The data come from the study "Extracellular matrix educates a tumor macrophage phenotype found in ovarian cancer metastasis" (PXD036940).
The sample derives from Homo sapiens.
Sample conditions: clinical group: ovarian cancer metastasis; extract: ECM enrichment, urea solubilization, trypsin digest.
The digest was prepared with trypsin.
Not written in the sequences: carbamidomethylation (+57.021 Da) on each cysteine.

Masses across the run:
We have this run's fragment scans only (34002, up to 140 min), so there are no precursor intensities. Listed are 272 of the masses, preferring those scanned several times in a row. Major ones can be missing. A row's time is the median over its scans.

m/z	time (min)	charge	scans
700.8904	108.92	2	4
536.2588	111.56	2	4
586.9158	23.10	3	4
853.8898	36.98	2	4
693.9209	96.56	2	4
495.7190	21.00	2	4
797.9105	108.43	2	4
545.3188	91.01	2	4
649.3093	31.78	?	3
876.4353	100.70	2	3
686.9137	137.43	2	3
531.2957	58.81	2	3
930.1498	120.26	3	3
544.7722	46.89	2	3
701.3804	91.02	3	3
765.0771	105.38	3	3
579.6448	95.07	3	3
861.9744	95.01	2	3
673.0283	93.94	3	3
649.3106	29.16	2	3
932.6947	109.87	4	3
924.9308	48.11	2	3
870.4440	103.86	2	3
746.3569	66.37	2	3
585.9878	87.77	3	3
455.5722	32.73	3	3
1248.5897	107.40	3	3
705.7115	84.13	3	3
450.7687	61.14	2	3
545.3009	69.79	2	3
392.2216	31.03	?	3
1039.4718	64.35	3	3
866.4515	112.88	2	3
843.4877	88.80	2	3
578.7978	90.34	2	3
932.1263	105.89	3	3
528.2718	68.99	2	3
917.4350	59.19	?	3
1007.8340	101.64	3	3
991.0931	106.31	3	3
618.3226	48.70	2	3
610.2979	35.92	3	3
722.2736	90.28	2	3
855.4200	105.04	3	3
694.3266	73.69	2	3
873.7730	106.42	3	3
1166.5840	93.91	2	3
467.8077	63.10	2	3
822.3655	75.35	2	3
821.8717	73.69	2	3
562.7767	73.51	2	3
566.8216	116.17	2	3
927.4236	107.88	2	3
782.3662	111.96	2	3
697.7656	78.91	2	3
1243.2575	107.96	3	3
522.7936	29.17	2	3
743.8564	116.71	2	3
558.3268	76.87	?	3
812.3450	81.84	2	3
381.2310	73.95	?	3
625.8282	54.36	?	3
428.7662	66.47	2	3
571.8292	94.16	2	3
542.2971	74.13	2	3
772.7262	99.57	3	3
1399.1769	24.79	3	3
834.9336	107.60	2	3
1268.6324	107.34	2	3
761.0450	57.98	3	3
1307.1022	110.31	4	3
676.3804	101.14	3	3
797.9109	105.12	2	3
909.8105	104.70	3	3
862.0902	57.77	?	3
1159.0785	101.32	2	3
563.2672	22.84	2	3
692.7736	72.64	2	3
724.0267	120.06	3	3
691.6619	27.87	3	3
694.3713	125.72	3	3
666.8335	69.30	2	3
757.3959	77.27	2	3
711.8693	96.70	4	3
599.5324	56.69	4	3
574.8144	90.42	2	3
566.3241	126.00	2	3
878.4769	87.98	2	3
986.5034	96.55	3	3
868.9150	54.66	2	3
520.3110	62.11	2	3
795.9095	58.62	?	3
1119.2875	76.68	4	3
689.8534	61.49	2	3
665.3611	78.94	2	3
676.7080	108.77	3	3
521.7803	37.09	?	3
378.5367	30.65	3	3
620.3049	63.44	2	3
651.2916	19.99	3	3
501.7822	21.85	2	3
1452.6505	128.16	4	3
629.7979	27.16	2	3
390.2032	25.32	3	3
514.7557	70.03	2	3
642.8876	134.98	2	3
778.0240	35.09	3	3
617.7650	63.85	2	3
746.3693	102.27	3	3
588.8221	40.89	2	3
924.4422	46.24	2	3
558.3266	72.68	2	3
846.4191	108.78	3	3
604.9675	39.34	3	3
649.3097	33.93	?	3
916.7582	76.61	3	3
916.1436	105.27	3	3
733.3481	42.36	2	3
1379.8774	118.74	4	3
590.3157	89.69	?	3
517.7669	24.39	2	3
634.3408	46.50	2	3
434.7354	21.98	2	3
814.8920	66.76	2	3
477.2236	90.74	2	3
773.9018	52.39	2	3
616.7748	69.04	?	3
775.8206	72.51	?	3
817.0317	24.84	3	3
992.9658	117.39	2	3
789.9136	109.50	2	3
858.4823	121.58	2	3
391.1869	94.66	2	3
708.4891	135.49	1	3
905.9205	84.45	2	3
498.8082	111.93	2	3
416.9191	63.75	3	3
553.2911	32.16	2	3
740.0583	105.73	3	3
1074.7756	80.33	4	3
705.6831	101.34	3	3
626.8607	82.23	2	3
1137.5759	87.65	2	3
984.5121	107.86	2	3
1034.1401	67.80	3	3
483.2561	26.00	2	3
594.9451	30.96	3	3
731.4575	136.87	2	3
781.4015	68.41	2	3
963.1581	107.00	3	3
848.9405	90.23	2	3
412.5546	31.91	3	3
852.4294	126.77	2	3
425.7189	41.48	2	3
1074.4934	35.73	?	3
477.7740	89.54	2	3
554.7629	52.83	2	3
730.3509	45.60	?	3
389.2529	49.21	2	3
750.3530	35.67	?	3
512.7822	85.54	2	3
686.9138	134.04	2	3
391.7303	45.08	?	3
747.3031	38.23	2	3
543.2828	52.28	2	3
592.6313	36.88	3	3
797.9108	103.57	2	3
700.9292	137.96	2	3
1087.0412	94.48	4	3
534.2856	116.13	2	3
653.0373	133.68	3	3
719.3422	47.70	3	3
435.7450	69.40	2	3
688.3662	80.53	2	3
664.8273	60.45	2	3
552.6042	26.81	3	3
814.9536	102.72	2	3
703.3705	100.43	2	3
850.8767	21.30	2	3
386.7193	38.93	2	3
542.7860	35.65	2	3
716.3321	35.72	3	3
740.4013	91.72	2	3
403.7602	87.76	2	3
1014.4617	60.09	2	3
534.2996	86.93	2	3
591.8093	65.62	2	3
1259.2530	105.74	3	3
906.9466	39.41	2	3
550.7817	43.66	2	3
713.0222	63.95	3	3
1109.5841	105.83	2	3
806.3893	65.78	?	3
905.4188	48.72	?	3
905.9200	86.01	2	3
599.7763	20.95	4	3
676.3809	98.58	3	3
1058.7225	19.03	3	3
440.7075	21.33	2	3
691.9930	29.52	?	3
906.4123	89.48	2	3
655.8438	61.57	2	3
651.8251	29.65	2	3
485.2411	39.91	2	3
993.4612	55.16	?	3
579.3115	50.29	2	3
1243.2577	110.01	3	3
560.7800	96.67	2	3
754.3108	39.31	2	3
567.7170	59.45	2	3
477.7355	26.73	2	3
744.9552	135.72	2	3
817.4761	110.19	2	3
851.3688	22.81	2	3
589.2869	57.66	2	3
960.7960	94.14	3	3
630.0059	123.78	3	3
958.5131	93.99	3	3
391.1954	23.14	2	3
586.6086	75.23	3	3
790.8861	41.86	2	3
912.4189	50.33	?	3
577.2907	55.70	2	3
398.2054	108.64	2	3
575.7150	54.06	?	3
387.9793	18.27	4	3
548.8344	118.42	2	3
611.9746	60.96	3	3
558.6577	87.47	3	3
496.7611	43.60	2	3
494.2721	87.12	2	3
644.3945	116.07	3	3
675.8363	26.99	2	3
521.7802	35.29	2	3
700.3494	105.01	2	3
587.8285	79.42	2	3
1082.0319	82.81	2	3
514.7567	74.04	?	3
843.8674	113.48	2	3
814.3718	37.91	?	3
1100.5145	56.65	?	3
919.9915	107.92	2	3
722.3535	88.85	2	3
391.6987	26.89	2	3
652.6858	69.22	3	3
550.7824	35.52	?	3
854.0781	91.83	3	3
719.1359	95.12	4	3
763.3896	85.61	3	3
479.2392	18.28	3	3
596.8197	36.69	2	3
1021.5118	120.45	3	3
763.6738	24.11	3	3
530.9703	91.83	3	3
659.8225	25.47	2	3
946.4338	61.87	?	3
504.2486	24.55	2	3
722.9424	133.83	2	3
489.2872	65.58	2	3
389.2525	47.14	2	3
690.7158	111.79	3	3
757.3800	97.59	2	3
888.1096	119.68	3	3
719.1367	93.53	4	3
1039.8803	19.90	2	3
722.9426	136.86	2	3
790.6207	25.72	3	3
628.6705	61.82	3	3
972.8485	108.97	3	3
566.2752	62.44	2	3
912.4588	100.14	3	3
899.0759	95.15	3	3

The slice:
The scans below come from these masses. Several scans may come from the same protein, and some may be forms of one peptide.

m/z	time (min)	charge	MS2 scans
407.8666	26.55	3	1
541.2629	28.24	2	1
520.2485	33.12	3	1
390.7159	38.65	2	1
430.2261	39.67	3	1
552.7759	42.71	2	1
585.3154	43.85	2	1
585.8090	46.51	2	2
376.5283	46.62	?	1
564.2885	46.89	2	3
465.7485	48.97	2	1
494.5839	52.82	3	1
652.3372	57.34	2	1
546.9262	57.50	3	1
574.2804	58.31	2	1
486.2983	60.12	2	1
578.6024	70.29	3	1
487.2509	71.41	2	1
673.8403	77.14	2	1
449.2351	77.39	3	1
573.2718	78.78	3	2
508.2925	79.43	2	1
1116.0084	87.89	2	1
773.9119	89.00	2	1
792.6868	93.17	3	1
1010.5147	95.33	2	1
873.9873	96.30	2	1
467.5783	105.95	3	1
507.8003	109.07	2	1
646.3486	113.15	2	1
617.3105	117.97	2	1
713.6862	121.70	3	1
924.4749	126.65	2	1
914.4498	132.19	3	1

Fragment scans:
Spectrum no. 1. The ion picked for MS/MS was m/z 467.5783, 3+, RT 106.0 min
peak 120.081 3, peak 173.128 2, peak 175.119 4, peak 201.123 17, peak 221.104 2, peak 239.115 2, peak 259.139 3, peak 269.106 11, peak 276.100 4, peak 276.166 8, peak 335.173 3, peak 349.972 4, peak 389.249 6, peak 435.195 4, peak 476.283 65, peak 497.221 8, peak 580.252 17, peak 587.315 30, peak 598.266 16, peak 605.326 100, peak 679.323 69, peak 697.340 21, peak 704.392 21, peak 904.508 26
Peptide: DLMHTVVESLTR, probability 99%
From: Collagen alpha-1(XIV) chain (COL14A1, Q05707)
Ion assignments:
  175.119 y1+
  276.166 y2+
  389.249 y3+
  476.283 y4+
  605.326 y5+
  704.392 y6+
  904.508 y8+
  497.221 b4+
  598.266 b5+
  697.340 b6+
  259.139 y2-NH3+
  587.315 y5-H2O+
  580.252 b5-H2O+
  679.323 b6-H2O+
  201.123 a2+
  221.104 internal HT-H2O
  239.115 internal HT
  269.106 internal MH

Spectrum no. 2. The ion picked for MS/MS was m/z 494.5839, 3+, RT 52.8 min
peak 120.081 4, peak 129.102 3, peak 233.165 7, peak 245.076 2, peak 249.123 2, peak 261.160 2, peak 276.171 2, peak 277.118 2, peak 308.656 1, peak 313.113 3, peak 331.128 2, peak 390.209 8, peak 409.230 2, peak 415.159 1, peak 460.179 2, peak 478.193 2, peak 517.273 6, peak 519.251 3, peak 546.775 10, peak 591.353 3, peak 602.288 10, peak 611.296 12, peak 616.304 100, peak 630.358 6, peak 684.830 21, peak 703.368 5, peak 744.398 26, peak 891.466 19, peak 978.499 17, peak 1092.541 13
Peptide: IFENSFKPEAGSR, probability 99%
From: Collagen alpha-1(XIV) chain (COL14A1, Q05707)
Ion assignments:
  519.251 y5+
  616.304 y6+
  308.656 y6++
  744.398 y7+
  891.466 y8+
  978.499 y9+
  611.296 y11++
  684.830 y12++
  261.160 b2+
  1092.541 b9+
  546.775 b9++
  602.288 b11-NH3++
  233.165 a2+
  249.123 internal FE-CO
  276.171 internal FK
  277.118 internal FE
  478.193 internal FENS
  120.081 immonium F

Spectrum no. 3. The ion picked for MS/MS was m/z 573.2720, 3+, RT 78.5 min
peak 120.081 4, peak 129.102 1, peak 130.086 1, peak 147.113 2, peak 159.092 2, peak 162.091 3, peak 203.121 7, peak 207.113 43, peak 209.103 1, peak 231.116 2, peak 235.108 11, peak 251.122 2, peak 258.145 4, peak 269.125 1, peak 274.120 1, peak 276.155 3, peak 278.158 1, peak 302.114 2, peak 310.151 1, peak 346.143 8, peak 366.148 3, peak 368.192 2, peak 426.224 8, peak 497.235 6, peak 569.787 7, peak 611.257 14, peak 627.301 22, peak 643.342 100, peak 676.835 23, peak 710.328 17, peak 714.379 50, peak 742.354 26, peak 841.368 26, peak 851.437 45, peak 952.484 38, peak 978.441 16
Peptide: SFMVN[Deamidated]WTHAPGNVEK, probability 99%
From: Collagen alpha-1(XIV) chain (COL14A1, Q05707)
Ion assignments:
  147.113 y1+
  276.155 y2+
  643.342 y6+
  714.379 y7+
  851.437 y8+
  426.224 y8++
  952.484 y9+
  569.787 y10++
  627.301 y11++
  676.835 y12++
  742.354 y13++
  235.108 b2+
  366.148 b3+
  129.102 y1-H2O+
  130.086 y1-NH3+
  258.145 y2-H2O+
  207.113 a2+
  203.121 internal MV-CO
  209.103 internal HA
  231.116 internal MV
  269.125 internal PGN
  274.120 internal N[Deamidated]W-CO
  302.114 internal N[Deamidated]W
  310.151 internal THA
  346.143 internal MVN[Deamidated]
  368.192 internal PGNV
  497.235 internal PGNVE
  120.081 immonium F
  159.092 immonium W

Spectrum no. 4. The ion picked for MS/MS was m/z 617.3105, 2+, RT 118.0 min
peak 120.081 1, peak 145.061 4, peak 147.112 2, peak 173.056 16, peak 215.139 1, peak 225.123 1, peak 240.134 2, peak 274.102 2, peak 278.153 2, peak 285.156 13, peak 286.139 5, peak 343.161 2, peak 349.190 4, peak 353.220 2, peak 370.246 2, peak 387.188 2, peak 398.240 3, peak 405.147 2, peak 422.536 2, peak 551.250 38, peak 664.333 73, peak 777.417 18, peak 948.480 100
Peptide: [Carbamyl]-EIGNIISDAMK, probability 90%
From: 60 kDa heat shock protein, mitochondrial (HSPD1, P10809)
Ion assignments:
  147.112 y1+
  278.153 y2+
  349.190 y3+
  551.250 y5+
  664.333 y6+
  777.417 y7+
  948.480 y9+
  173.056 b1+
  286.139 b2+
  343.161 b3+
  145.061 a1+
  274.102 internal SDA
  285.156 internal IGN
  387.188 internal ISDA
  398.240 internal IGNI
  405.147 internal SDAM

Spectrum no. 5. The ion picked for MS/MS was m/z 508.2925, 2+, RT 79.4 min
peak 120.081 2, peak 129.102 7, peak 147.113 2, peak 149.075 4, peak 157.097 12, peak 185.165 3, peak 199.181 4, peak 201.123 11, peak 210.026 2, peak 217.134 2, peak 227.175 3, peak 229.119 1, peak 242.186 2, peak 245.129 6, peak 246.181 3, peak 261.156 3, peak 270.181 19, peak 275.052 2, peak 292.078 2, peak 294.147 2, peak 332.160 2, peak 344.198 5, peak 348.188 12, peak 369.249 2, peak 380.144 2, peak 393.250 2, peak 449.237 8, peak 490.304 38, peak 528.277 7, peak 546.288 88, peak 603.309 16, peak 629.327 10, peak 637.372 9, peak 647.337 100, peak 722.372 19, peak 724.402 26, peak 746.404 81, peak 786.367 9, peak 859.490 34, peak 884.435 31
Peptide: [Carbamyl]-LLVTPTSGGK, probability 90%
From: Collagen alpha-1(XIV) chain (COL14A1, Q05707)
Ion assignments:
  147.113 y1+
  261.156 y3+
  348.188 y4+
  449.237 y5+
  546.288 y6+
  647.337 y7+
  746.404 y8+
  859.490 y9+
  157.097 b1+
  270.181 b2+
  369.249 b3+
  528.277 y6-H2O+
  629.327 y7-H2O+
  129.102 a1+
  242.186 a2+
  201.123 internal VT

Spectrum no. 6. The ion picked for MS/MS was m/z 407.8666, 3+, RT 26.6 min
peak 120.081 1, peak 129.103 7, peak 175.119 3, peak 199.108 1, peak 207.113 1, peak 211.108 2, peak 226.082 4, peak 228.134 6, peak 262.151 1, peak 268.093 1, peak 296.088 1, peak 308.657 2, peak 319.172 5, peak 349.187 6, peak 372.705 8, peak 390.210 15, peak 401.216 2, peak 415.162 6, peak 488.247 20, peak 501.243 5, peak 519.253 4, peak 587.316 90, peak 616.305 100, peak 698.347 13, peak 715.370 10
Against scan 2, this peptide measures about 260.15 Da lighter. Shared peaks include that scan's y5+, y6+ and y6++.
Peptide: ENSFKPEAGSR, probability 99%
From: Collagen alpha-1(XIV) chain (COL14A1, Q05707)
Ion assignments:
  175.119 y1+
  262.151 y2+
  319.172 y3+
  390.210 y4+
  519.253 y5+
  616.305 y6+
  308.657 y6++
  372.705 y7++
  501.243 y5-H2O+
  226.082 b2-H2O+
  120.081 immonium F

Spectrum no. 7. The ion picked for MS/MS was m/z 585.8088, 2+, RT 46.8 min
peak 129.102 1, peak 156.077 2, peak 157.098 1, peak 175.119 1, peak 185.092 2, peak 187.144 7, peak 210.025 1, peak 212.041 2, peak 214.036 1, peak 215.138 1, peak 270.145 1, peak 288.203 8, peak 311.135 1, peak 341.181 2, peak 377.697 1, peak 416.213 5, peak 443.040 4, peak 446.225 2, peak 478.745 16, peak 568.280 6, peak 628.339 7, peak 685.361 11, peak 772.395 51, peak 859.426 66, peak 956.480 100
Peptide: TLPSSGPQN[Deamidated]LR, probability 70%; alternatively TLPSSGPQ[Deamidated]NLR, probability 25%
The peaks do not settle the modification site.
From: Collagen alpha-1(XIV) chain (COL14A1, Q05707)
Ion assignments under the best match:
  175.119 y1+
  288.203 y2+
  628.339 y5+
  685.361 y6+
  772.395 y7+
  859.426 y8+
  956.480 y9+
  478.745 y9++
  215.138 b2+
  377.697 y7-H2O++
  187.144 a2+
  157.098 internal PS-CO
  185.092 internal PS

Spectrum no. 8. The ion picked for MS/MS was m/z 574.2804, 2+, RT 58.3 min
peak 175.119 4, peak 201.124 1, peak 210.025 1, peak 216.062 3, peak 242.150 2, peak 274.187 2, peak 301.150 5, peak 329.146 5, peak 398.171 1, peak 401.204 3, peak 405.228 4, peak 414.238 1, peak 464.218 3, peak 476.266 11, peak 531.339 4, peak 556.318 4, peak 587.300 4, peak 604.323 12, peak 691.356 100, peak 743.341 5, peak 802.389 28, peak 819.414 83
Peptide: [Carbamyl]-GDLQSQAMVR, probability 85%
From: Collagen alpha-1(XIV) chain (COL14A1, Q05707)
Ion assignments:
  175.119 y1+
  274.187 y2+
  405.228 y3+
  476.266 y4+
  604.323 y5+
  691.356 y6+
  819.414 y7+
  216.062 b2+
  329.146 b3+
  587.300 y5-NH3+
  802.389 y7-NH3+
  401.204 y7-H2O++
  301.150 a3+
  242.150 internal LQ

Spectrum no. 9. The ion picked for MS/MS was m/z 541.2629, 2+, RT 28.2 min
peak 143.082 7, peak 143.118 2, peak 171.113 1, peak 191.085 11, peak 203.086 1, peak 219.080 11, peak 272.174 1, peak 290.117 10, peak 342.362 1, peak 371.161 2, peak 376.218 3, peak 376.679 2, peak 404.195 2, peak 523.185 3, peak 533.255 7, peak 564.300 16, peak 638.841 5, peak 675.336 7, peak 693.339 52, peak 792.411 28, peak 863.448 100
Peptide: SMAVESTGTAK, probability 99%
From: Major vault protein (MVP, Q14764)
Ion assignments:
  376.218 y4+
  564.300 y6+
  693.339 y7+
  792.411 y8+
  863.448 y9+
  219.080 b2+
  290.117 b3+
  675.336 y7-H2O+
  191.085 a2+
  143.118 internal AV-CO
  171.113 internal AV
  203.086 internal MA

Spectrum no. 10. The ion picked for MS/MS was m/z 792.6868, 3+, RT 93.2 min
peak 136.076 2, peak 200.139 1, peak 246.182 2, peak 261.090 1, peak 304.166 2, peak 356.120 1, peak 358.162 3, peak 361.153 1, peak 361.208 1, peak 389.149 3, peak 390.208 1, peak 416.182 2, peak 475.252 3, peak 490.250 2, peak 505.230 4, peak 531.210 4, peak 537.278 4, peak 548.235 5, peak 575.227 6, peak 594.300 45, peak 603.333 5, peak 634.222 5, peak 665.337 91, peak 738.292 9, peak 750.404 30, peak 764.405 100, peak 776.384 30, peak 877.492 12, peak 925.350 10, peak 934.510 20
Peptide: AGMEWYQTCSNNGLVAGFQSR, probability 99%
From: Dermatopontin (DPT, Q07507)
Ion assignments:
  390.208 y3+
  537.278 y4+
  594.300 y5+
  665.337 y6+
  764.405 y7+
  877.492 y8+
  934.510 y9+
  389.149 b4+
  575.227 b5+
  738.292 b6+
  361.153 a4+
  261.090 internal ME
  136.076 immonium Y

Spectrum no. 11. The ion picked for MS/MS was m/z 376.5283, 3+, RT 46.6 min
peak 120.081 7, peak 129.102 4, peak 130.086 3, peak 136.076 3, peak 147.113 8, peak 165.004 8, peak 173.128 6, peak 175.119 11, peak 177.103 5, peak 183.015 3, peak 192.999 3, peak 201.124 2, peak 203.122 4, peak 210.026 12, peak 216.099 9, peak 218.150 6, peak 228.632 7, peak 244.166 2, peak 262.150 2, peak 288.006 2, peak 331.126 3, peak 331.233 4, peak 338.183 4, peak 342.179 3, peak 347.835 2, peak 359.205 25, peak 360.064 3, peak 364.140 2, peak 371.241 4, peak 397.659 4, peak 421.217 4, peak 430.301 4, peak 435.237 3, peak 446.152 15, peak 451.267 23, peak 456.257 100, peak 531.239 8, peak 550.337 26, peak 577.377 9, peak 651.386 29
Peptide: SQDDIIPPSR, probability 99%
From: Collagen alpha-1(XIV) chain (COL14A1, Q05707)
Ion assignments:
  175.119 y1+
  262.150 y2+
  359.205 y3+
  456.257 y4+
  228.632 y4++
  216.099 b2+
  331.126 b3+
  446.152 b4+
  342.179 y3-NH3+

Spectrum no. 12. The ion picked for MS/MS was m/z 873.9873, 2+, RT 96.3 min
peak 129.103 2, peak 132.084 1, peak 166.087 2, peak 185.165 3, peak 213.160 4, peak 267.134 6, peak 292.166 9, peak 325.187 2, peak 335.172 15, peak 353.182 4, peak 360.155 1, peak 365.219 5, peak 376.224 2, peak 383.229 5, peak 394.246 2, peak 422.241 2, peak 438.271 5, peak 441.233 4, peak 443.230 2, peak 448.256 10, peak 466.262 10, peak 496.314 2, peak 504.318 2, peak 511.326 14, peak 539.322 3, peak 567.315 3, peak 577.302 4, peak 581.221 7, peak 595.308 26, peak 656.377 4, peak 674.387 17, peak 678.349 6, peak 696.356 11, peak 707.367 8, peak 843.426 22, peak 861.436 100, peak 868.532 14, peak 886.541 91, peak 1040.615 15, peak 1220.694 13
Peptide: IVYKPVSVPGPTLETF, probability 90%
From: Collagen alpha-1(XIV) chain (COL14A1, Q05707)
Ion assignments:
  166.087 y1+
  267.134 y2+
  707.367 y6+
  861.436 y8+
  213.160 b2+
  376.224 b3+
  504.318 b4+
  886.541 b8+
  1040.615 b10+
  843.426 y8-H2O+
  868.532 b8-H2O+
  185.165 a2+
  292.166 internal YK
  353.182 internal PGPT
  383.229 internal PVSV
  441.233 internal PTLE
  595.308 internal PGPTLE

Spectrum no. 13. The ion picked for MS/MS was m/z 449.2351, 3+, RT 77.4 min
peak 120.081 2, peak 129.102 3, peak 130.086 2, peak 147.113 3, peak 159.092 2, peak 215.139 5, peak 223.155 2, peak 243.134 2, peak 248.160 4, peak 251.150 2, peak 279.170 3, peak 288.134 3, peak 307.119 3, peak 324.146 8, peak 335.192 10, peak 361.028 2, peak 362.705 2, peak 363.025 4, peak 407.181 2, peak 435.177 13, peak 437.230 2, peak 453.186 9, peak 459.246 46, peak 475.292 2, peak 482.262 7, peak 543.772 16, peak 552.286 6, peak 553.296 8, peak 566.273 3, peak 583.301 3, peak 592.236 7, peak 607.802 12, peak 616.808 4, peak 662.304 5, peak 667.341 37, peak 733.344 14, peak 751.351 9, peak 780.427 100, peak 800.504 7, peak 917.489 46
Peptide: IEWHLNAFSTK, probability 99%
From: Collagen alpha-1(XIV) chain (COL14A1, Q05707)
Ion assignments:
  147.113 y1+
  248.160 y2+
  335.192 y3+
  482.262 y4+
  553.296 y5+
  667.341 y6+
  780.427 y7+
  917.489 y8+
  459.246 y8++
  552.286 y9++
  616.808 y10++
  243.134 b2+
  566.273 b4+
  129.102 y1-H2O+
  130.086 y1-NH3+
  543.772 y9-NH3++
  607.802 y10-H2O++
  215.139 a2+
  223.155 internal HL-CO
  251.150 internal HL
  324.146 internal WH
  435.177 internal EWH-H2O
  437.230 internal WHL
  453.186 internal EWH
  120.081 immonium F

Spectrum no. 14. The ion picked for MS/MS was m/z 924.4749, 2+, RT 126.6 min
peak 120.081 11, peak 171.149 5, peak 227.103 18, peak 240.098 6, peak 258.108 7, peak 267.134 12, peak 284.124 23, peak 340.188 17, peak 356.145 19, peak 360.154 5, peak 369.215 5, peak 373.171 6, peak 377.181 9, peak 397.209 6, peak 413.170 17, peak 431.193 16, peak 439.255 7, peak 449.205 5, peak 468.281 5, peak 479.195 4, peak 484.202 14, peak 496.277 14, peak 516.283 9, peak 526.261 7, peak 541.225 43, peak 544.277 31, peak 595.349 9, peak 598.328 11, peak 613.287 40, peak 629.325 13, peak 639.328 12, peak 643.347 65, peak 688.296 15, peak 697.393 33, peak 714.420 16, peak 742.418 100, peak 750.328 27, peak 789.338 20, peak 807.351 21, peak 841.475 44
Peptide: VVFGPELVSLGPEEQFT, probability 90%
From: Major vault protein (MVP, Q14764)
Ion assignments:
  267.134 y2+
  750.328 y6+
  807.351 y7+
  629.325 b6+
  742.418 b7+
  841.475 b8+
  377.181 y3-H2O+
  789.338 y7-H2O+
  171.149 a2+
  714.420 a7+
  284.124 internal GPE
  340.188 internal PEL
  356.145 internal PEE
  397.209 internal GPEL
  431.193 internal FGPE
  439.255 internal PELV
  484.202 internal PEEQ
  120.081 immonium F

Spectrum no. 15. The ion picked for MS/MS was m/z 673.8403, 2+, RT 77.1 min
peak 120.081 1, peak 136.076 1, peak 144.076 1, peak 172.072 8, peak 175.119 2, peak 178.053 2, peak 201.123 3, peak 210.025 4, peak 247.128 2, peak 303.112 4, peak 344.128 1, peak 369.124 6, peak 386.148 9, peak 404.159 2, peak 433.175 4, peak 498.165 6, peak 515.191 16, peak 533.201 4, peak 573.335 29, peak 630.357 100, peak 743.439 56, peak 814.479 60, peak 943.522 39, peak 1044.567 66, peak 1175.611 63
Peptide: [Carbamyl]-QMTEAIGPSTIR, probability 85%
From: Major vault protein (MVP, Q14764)
Ion assignments:
  175.119 y1+
  573.335 y5+
  630.357 y6+
  743.439 y7+
  814.479 y8+
  943.522 y9+
  1044.567 y10+
  1175.611 y11+
  172.072 b1+
  303.112 b2+
  404.159 b3+
  533.201 b4+
  386.148 b3-H2O+
  515.191 b4-H2O+
  144.076 a1+
  433.175 internal MTEA

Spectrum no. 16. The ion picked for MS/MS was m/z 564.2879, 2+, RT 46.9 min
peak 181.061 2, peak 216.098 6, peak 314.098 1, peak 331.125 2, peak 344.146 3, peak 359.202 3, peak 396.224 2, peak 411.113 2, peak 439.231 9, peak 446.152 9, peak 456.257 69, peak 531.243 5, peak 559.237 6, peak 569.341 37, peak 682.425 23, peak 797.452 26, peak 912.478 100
The same neutral mass as scan 11, at another charge and at about the same time. Recurring here: scan 11's b2+, b3+, b4+, y3+ and y4+.
Peptide: SQDDIIPPSR, probability 99%
From: Collagen alpha-1(XIV) chain (COL14A1, Q05707)
Ion assignments:
  359.202 y3+
  456.257 y4+
  569.341 y5+
  682.425 y6+
  797.452 y7+
  912.478 y8+
  216.098 b2+
  331.125 b3+
  446.152 b4+
  559.237 b5+
  439.231 y4-NH3+
  314.098 b3-NH3+
  531.243 a5+
  344.146 internal DDI

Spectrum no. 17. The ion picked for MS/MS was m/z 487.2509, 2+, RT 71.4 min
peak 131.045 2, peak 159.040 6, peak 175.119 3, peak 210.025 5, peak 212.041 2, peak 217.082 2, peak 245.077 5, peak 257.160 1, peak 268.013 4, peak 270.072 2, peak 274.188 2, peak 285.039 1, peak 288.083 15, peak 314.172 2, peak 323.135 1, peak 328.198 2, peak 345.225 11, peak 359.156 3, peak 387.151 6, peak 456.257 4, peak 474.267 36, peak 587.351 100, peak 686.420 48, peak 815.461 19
Peptide: [Carbamyl]-DEVIEAVR, probability 90%
From: Collagen alpha-1(XIV) chain (COL14A1, Q05707)
Ion assignments:
  175.119 y1+
  274.188 y2+
  345.225 y3+
  474.267 y4+
  587.351 y5+
  686.420 y6+
  815.461 y7+
  159.040 b1+
  288.083 b2+
  387.151 b3+
  257.160 y2-NH3+
  328.198 y3-NH3+
  456.257 y4-H2O+
  270.072 b2-H2O+
  131.045 a1+
  359.156 a3+
  314.172 internal IEA

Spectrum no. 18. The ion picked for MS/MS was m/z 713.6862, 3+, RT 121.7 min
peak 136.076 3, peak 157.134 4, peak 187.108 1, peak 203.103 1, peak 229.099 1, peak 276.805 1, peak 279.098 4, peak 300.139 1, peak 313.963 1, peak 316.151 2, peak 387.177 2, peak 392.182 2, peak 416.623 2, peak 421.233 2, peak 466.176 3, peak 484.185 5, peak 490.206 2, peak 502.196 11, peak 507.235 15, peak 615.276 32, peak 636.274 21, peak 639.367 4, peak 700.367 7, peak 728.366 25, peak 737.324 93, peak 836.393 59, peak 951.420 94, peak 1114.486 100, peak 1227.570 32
Peptide: ALPMASDLLLYDVTENSMR, probability 90%
From: Collagen alpha-1(XIV) chain (COL14A1, Q05707)
Ion assignments:
  507.235 y4+
  636.274 y5+
  737.324 y6+
  836.393 y7+
  951.420 y8+
  1114.486 y9+
  1227.570 y10+
  490.206 y4-NH3+
  157.134 a2+
  229.099 internal PM
  279.098 internal YD
  300.139 internal PMA
  316.151 internal SDL
  392.182 internal LYD
  502.196 internal PMASD
  136.076 immonium Y

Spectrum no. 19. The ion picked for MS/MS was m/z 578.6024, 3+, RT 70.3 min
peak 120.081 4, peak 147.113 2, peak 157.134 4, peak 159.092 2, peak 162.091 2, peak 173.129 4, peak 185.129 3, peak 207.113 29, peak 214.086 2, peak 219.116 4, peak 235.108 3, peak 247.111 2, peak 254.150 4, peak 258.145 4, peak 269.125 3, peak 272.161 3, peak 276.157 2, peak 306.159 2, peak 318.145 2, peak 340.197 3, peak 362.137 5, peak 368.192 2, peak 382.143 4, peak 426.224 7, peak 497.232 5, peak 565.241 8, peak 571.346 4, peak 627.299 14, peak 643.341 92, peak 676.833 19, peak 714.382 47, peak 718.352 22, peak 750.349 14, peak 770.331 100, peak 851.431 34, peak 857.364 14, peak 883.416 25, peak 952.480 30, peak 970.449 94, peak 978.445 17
Against scan 3, the neutral mass is about 15.99 Da heavier. Recurring here: scan 3's y2+, y6+, y7+, y8+, y8++, y9+, y11++ and y12++. Moved by the same mass, divided by the ion's charge: scan 3's b3+ to 382.143, y13++ to 750.349.
Peptide: SFM[Oxidation]VN[Deamidated]WTHAPGNVEK, probability 95%
From: Collagen alpha-1(XIV) chain (COL14A1, Q05707)
Ion assignments:
  147.113 y1+
  276.157 y2+
  643.341 y6+
  714.382 y7+
  851.431 y8+
  426.224 y8++
  952.480 y9+
  627.299 y11++
  676.833 y12++
  750.349 y13++
  235.108 b2+
  382.143 b3+
  258.145 y2-H2O+
  718.352 y13-CH4SO++
  318.145 b3-CH4SO+
  207.113 a2+
  219.116 internal M[Oxidation]V-CO
  247.111 internal M[Oxidation]V
  269.125 internal PGN
  306.159 internal HAP
  362.137 internal M[Oxidation]VN[Deamidated]
  368.192 internal PGNV
  120.081 immonium F
  159.092 immonium W

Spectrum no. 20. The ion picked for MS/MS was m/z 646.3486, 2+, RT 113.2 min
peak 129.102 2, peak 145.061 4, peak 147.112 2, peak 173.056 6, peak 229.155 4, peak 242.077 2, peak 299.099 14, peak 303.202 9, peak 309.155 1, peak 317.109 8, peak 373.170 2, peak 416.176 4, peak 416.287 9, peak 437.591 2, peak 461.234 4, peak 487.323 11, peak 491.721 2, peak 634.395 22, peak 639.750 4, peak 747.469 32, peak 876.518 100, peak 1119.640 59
Peptide: [Carbamyl]-ESGVELFAIGVK, probability 90%
From: Collagen alpha-1(XIV) chain (COL14A1, Q05707)
Ion assignments:
  147.112 y1+
  303.202 y3+
  416.287 y4+
  487.323 y5+
  634.395 y6+
  747.469 y7+
  876.518 y8+
  1119.640 y11+
  173.056 b1+
  317.109 b3+
  416.176 b4+
  129.102 y1-H2O+
  229.155 y2-NH3+
  242.077 b2-H2O+
  299.099 b3-H2O+
  145.061 a1+
  373.170 internal SGVE

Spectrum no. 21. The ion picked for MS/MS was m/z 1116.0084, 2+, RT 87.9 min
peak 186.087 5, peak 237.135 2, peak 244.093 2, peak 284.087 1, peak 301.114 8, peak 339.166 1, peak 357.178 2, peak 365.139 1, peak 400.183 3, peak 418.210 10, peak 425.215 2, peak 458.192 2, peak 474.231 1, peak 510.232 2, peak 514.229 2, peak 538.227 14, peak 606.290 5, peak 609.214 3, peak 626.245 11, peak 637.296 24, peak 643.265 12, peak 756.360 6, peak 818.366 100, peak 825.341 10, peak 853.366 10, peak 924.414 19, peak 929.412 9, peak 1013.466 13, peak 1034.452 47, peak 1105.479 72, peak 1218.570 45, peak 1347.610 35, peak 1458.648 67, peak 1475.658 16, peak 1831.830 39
Peptide: NADVNELQEIASEPDSTHVY, probability 99%
From: Collagen alpha-1(XIV) chain (COL14A1, Q05707)
Ion assignments:
  418.210 y3+
  606.290 y5+
  818.366 y7+
  1034.452 y9+
  1105.479 y10+
  1218.570 y11+
  1347.610 y12+
  1475.658 y13+
  1831.830 y16+
  186.087 b2+
  301.114 b3+
  400.183 b4+
  514.229 b5+
  643.265 b6+
  756.360 b7+
  1013.466 b9+
  929.412 y8-H2O+
  1458.648 y13-NH3+
  284.087 b3-NH3+
  626.245 b6-NH3+
  237.135 internal HV
  244.093 internal NE
  339.166 internal NEL-H2O
  357.178 internal NEL
  425.215 internal STHV
  458.192 internal DVNE
  538.227 internal PDSTH
  637.296 internal PDSTHV

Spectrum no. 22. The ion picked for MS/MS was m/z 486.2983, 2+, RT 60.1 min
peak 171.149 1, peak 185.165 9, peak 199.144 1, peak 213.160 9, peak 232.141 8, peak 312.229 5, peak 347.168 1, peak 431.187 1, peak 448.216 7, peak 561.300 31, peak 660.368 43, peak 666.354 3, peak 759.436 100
Peptide: VIVVITDGR, probability 99%
From: Collagen alpha-1(XIV) chain (COL14A1, Q05707)
Ion assignments:
  232.141 y2+
  347.168 y3+
  448.216 y4+
  561.300 y5+
  660.368 y6+
  759.436 y7+
  213.160 b2+
  312.229 b3+
  431.187 y4-NH3+
  185.165 a2+
  171.149 internal VV-CO
  199.144 internal VV

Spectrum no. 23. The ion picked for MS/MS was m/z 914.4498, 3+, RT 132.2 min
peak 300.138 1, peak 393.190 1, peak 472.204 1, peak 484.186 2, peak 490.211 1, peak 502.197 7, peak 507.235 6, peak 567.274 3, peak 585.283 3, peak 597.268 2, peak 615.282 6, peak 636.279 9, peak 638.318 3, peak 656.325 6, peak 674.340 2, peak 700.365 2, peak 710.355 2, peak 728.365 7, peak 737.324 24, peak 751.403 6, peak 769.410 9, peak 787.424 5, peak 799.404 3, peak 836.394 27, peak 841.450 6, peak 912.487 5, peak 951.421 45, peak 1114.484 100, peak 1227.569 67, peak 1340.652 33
Against scan 18, the neutral mass is about 602.29 Da heavier. Shared peaks include scan 18's y4+, y5+, y6+, y7+, y8+, y9+ and y10+.
Peptide: GTETTLALPMASDLLLYDVTENSMR, probability 99%
From: Collagen alpha-1(XIV) chain (COL14A1, Q05707)
Ion assignments:
  393.190 y3+
  507.235 y4+
  636.279 y5+
  737.324 y6+
  836.394 y7+
  951.421 y8+
  1114.484 y9+
  1227.569 y10+
  1340.652 y11+
  490.211 b5+
  674.340 b7+
  787.424 b8+
  472.204 b5-H2O+
  585.283 b6-H2O+
  656.325 b7-H2O+
  769.410 b8-H2O+
  300.138 internal PMA
  502.197 internal PMASD
  615.282 internal PMASDL

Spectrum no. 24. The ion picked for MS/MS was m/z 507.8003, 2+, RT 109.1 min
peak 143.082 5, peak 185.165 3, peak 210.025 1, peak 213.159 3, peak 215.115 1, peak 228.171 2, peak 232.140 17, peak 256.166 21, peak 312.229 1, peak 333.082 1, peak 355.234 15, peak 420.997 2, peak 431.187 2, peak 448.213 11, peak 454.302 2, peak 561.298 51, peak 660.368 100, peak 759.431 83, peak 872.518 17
Relative to scan 22, the neutral mass is about 43.00 Da heavier. Recurring here: that scan's y2+, y4+, y5+, y6+ and y7+. Shifted by that mass: scan 22's b2+ to 256.166, b3+ to 355.234.
Peptide: [Carbamyl]-VIVVITDGR, probability 85%
From: Collagen alpha-1(XIV) chain (COL14A1, Q05707)
Ion assignments:
  232.140 y2+
  448.213 y4+
  561.298 y5+
  660.368 y6+
  759.431 y7+
  872.518 y8+
  143.082 b1+
  256.166 b2+
  355.234 b3+
  454.302 b4+
  215.115 y2-NH3+
  431.187 y4-NH3+
  228.171 a2+
  185.165 internal IV-CO
  213.159 internal IV
  312.229 internal IVV

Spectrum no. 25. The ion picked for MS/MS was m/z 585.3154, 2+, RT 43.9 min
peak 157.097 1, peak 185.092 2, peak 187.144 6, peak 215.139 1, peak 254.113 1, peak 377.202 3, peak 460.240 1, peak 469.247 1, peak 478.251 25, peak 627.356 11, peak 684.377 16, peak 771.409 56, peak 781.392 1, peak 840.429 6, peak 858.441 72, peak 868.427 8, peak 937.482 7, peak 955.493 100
Peptide: TLPSSGPQNLR, probability 99%
From: Collagen alpha-1(XIV) chain (COL14A1, Q05707)
Ion assignments:
  627.356 y5+
  684.377 y6+
  771.409 y7+
  858.441 y8+
  955.493 y9+
  478.251 y9++
  215.139 b2+
  377.202 y7-H2O++
  840.429 y8-H2O+
  937.482 y9-H2O+
  469.247 y9-H2O++
  187.144 a2+
  157.097 internal PS-CO
  185.092 internal PS

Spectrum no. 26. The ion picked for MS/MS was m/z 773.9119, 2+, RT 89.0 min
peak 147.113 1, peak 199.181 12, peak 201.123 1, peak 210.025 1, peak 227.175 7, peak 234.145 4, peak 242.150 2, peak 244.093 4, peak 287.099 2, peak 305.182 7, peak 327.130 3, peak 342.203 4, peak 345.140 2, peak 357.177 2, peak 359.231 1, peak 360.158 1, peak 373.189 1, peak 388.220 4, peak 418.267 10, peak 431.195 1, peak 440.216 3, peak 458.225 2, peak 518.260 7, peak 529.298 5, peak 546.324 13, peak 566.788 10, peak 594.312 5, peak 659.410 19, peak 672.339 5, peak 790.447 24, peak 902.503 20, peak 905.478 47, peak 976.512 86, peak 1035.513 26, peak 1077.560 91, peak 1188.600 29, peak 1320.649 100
Peptide: ILN[Deamidated]QTADMLQLASK, probability 90%
From: Angiopoietin-related protein 2 (ANGPTL2, Q9UKU9)
Ion assignments:
  147.113 y1+
  234.145 y2+
  305.182 y3+
  418.267 y4+
  546.324 y5+
  659.410 y6+
  790.447 y7+
  905.478 y8+
  976.512 y9+
  1077.560 y10+
  1320.649 y12+
  227.175 b2+
  342.203 b3+
  529.298 y5-NH3+
  1188.600 y11-NH3+
  594.312 y11-H2O++
  199.181 a2+
  242.150 internal LQ
  244.093 internal N[Deamidated]Q
  327.130 internal N[Deamidated]QT-H2O
  345.140 internal N[Deamidated]QT
  357.177 internal LN[Deamidated]Q
  360.158 internal DML
  373.189 internal MLQ
  431.195 internal ADML
  458.225 internal LN[Deamidated]QT

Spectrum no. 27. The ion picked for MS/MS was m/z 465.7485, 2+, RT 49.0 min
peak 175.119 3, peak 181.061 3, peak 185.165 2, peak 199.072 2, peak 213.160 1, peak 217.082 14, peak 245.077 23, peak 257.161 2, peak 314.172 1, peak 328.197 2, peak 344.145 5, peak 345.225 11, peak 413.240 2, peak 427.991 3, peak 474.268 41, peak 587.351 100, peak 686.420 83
Compared with scan 17, this peptide measures about 43.00 Da lighter. Shared peaks include that scan's y1+, y3+, y4+, y5+ and y6+. Shifted by that mass: scan 17's b2+ to 245.077, b3+ to 344.145.
Peptide: DEVIEAVR, probability 99%
From: Collagen alpha-1(XIV) chain (COL14A1, Q05707)
Ion assignments:
  175.119 y1+
  345.225 y3+
  474.268 y4+
  587.351 y5+
  686.420 y6+
  245.077 b2+
  344.145 b3+
  257.161 y2-NH3+
  328.197 y3-NH3+
  217.082 a2+
  185.165 internal VI-CO
  213.160 internal VI
  314.172 internal IEA
  413.240 internal VIEA

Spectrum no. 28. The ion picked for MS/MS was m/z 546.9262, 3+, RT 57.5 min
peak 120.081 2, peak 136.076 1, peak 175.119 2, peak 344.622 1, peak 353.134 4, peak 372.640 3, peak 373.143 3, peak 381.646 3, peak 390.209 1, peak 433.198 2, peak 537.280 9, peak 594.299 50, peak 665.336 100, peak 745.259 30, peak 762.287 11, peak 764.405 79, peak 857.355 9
Relative to scan 10, the neutral mass is about 737.28 Da lighter. Recurring here: scan 10's y3+, y4+, y5+, y6+ and y7+.
Peptide: QTCSNNGLVAGFQSR, probability 99%
From: Dermatopontin (DPT, Q07507)
Ion assignments:
  175.119 y1+
  390.209 y3+
  537.280 y4+
  594.299 y5+
  665.336 y6+
  764.405 y7+
  762.287 b7+
  745.259 b7-NH3+
  857.355 b8-H2O+
  120.081 immonium F

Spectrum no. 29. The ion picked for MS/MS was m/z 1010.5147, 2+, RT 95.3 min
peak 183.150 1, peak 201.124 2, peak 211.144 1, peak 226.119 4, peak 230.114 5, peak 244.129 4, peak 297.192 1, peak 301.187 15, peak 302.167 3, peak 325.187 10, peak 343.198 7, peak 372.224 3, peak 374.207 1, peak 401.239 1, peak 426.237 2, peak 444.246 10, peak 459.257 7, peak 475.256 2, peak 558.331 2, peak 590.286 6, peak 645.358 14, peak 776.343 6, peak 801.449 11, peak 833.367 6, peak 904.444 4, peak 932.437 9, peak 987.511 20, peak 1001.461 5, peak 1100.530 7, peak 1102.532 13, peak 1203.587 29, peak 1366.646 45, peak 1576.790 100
Peptide: [Carbamyl]-VTVTPIYTDGEGVSVSAPGK, probability 80%
From: Collagen alpha-1(XIV) chain (COL14A1, Q05707), if the peptide is right
Ion assignments:
  301.187 y3+
  372.224 y4+
  459.257 y5+
  558.331 y6+
  645.358 y7+
  801.449 y9+
  987.511 y11+
  1102.532 y12+
  1203.587 y13+
  1366.646 y14+
  1576.790 y16+
  244.129 b2+
  343.198 b3+
  444.246 b4+
  226.119 b2-H2O+
  325.187 b3-H2O+
  426.237 b4-H2O+
  183.150 internal PI-CO
  201.124 internal TV
  211.144 internal PI
  374.207 internal PIY
  475.256 internal TPIY
  590.286 internal PIYTD

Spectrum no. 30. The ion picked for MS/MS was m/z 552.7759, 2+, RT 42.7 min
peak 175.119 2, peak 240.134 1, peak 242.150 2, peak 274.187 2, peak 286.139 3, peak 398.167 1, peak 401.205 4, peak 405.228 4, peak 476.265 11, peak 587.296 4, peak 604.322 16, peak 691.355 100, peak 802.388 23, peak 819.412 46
Compared with scan 8, the neutral mass is about 43.01 Da lighter. Recurring here: that scan's y1+, y2+, y3+, y4+, y5+, y6+ and y7+. Moved by the same mass: scan 8's b3+ to 286.139.
Peptide: GDLQSQAMVR, probability 99%
From: Collagen alpha-1(XIV) chain (COL14A1, Q05707)
Ion assignments:
  175.119 y1+
  274.187 y2+
  405.228 y3+
  476.265 y4+
  604.322 y5+
  691.355 y6+
  819.412 y7+
  286.139 b3+
  587.296 y5-NH3+
  802.388 y7-NH3+
  401.205 y7-H2O++
  242.150 internal LQ

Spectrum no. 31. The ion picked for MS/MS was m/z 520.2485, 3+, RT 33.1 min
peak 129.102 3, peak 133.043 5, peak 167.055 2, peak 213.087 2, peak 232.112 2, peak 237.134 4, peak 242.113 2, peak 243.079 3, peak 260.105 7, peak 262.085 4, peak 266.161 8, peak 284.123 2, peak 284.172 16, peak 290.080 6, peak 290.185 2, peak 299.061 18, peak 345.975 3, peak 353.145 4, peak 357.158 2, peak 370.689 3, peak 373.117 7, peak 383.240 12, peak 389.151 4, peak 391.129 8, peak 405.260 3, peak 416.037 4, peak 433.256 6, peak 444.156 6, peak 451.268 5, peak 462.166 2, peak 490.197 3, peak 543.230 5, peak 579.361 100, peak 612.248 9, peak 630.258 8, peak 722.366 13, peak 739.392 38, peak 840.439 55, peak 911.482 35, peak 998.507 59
Peptide: VCETASATCPVVHK, probability 99%
From: Collagen alpha-1(XIV) chain (COL14A1, Q05707)
Ion assignments:
  284.172 y2+
  383.240 y3+
  579.361 y5+
  290.185 y5++
  739.392 y6+
  840.439 y7+
  911.482 y8+
  998.507 y9+
  260.105 b2+
  389.151 b3+
  490.197 b4+
  129.102 y1-H2O+
  266.161 y2-H2O+
  722.366 y6-NH3+
  630.258 b6-H2O+
  232.112 a2+
  237.134 internal VH
  262.085 internal TC
  290.080 internal CE
  357.158 internal CPV
  373.117 internal CET-H2O
  391.129 internal CET
  433.256 internal PVVH
  462.166 internal CETA
  133.043 immonium C(cam)

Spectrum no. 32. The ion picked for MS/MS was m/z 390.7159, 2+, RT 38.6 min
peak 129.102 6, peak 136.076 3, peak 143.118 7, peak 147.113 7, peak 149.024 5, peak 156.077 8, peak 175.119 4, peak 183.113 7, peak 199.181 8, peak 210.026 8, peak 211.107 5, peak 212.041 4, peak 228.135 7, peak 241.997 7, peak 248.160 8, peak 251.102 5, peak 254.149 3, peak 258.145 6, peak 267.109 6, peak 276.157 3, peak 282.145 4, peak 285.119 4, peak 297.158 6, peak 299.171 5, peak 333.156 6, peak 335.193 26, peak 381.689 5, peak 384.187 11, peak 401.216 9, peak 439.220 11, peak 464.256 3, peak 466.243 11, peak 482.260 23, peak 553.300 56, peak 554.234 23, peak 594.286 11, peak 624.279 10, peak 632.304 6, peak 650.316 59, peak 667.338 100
Against scan 13, this peptide measures about 565.27 Da lighter. Shared peaks include that scan's y1+, y2+, y3+, y4+, y5+ and y6+.
Peptide: LNAFSTK, probability 99%
From: Collagen alpha-1(XIV) chain (COL14A1, Q05707)
Ion assignments:
  147.113 y1+
  248.160 y2+
  335.193 y3+
  482.260 y4+
  553.300 y5+
  667.338 y6+
  228.135 b2+
  299.171 b3+
  129.102 y1-H2O+
  650.316 y6-NH3+
  211.107 b2-NH3+
  282.145 b3-NH3+
  333.156 internal NAF

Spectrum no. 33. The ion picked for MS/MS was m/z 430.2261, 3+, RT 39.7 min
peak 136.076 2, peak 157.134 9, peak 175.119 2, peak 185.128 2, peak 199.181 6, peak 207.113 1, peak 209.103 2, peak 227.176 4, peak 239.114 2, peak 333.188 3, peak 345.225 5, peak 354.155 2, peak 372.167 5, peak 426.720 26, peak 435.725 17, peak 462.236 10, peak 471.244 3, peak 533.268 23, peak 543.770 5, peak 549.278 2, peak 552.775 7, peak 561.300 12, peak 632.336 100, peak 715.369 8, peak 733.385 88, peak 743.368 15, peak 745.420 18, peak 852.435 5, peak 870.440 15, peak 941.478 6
Peptide: AIYAHTASEGLR, probability 99%
From: Collagen alpha-1(XIV) chain (COL14A1, Q05707)
Ion assignments:
  175.119 y1+
  345.225 y3+
  561.300 y5+
  632.336 y6+
  733.385 y7+
  870.440 y8+
  435.725 y8++
  941.478 y9+
  471.244 y9++
  552.775 y10++
  185.128 b2+
  715.369 y7-H2O+
  852.435 y8-H2O+
  426.720 y8-H2O++
  462.236 y9-H2O++
  543.770 y10-H2O++
  157.134 a2+
  209.103 internal AH
  239.114 internal HT
  372.167 internal YAH
  136.076 immonium Y

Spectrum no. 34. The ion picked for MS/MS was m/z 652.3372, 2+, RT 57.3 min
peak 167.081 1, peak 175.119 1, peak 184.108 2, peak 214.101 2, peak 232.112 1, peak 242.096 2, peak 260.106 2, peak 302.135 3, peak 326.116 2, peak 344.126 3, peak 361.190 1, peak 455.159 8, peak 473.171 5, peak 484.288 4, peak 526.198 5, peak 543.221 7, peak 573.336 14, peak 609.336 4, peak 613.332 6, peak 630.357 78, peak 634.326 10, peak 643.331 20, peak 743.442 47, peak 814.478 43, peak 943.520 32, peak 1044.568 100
Compared with scan 15, this peptide measures about 43.01 Da lighter. Recurring here: scan 15's y1+, y5+, y6+, y7+, y8+, y9+ and y10+. Moved by the same mass: scan 15's b2+ to 260.106.
Peptide: QMTEAIGPSTIR, probability 99%
From: Major vault protein (MVP, Q14764)
Ion assignments:
  175.119 y1+
  573.336 y5+
  630.357 y6+
  743.442 y7+
  814.478 y8+
  943.520 y9+
  1044.568 y10+
  260.106 b2+
  613.332 y6-NH3+
  242.096 b2-H2O+
  344.126 b3-NH3+
  473.171 b4-NH3+
  543.221 b5-H2O+
  232.112 a2+
  643.331 precursor-H2O++
  302.135 internal TEA

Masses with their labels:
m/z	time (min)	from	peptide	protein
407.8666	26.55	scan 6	ENSFKPEAGSR	COL14A1
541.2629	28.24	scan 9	SMAVESTGTAK	MVP
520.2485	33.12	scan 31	VCETASATCPVVHK	COL14A1
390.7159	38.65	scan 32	LNAFSTK	COL14A1
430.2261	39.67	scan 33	AIYAHTASEGLR	COL14A1
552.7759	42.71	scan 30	GDLQSQAMVR	COL14A1
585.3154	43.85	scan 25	TLPSSGPQNLR	COL14A1
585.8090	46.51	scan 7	TLPSSGPQN[Deamidated]LR (site uncertain)	COL14A1
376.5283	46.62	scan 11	SQDDIIPPSR	COL14A1
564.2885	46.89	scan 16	SQDDIIPPSR	COL14A1
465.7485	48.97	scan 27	DEVIEAVR	COL14A1
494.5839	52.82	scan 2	IFENSFKPEAGSR	COL14A1
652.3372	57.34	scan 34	QMTEAIGPSTIR	MVP
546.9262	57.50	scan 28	QTCSNNGLVAGFQSR	DPT
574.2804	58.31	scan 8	[Carbamyl]-GDLQSQAMVR	COL14A1
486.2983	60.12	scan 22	VIVVITDGR	COL14A1
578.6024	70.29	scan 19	SFM[Oxidation]VN[Deamidated]WTHAPGNVEK	COL14A1
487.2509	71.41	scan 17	[Carbamyl]-DEVIEAVR	COL14A1
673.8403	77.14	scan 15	[Carbamyl]-QMTEAIGPSTIR	MVP
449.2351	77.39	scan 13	IEWHLNAFSTK	COL14A1
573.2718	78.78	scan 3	SFMVN[Deamidated]WTHAPGNVEK	COL14A1
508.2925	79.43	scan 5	[Carbamyl]-LLVTPTSGGK	COL14A1
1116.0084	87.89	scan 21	NADVNELQEIASEPDSTHVY	COL14A1
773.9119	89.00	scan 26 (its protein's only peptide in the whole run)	ILN[Deamidated]QTADMLQLASK	ANGPTL2 (rests on one peptide)
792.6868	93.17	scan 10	AGMEWYQTCSNNGLVAGFQSR	DPT
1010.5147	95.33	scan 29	[Carbamyl]-VTVTPIYTDGEGVSVSAPGK (uncertain)	COL14A1, if the peptide is right
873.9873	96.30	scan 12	IVYKPVSVPGPTLETF	COL14A1
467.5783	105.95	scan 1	DLMHTVVESLTR	COL14A1
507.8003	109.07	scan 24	[Carbamyl]-VIVVITDGR	COL14A1
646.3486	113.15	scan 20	[Carbamyl]-ESGVELFAIGVK	COL14A1
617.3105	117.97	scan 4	[Carbamyl]-EIGNIISDAMK	HSPD1
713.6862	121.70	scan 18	ALPMASDLLLYDVTENSMR	COL14A1
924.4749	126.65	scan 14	VVFGPELVSLGPEEQFT	MVP
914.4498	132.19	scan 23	GTETTLALPMASDLLLYDVTENSMR	COL14A1

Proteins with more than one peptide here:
- Scans 1, 2, 3, 5, 6, 7, 8, 11, 12, 13, 16, 17, 18, 19, 20, 21, 22, 23, 24, 25, 27, 30, 31, 32 and 33: 19 peptides of Collagen alpha-1(XIV) chain (COL14A1, Q05707). These scans cover residues 62-71, 208-226, 244-256, 271-280, 284-315, 321-332, 368-382, 424-460, 826-836, 861-876, 1137-1145, 1209-1222 and 1608-1617 of its 1796 residues. Scan 29 may belong here too.
- Scans 9, 14, 15 and 34: 3 peptides of Major vault protein (MVP, Q14764). These scans cover residues 480-496, 713-723 and 797-808 of its 893 residues.
- Scans 10 and 28: 2 peptides of Dermatopontin (DPT, Q07507). These scans cover residues 98-118 of its 201 residues.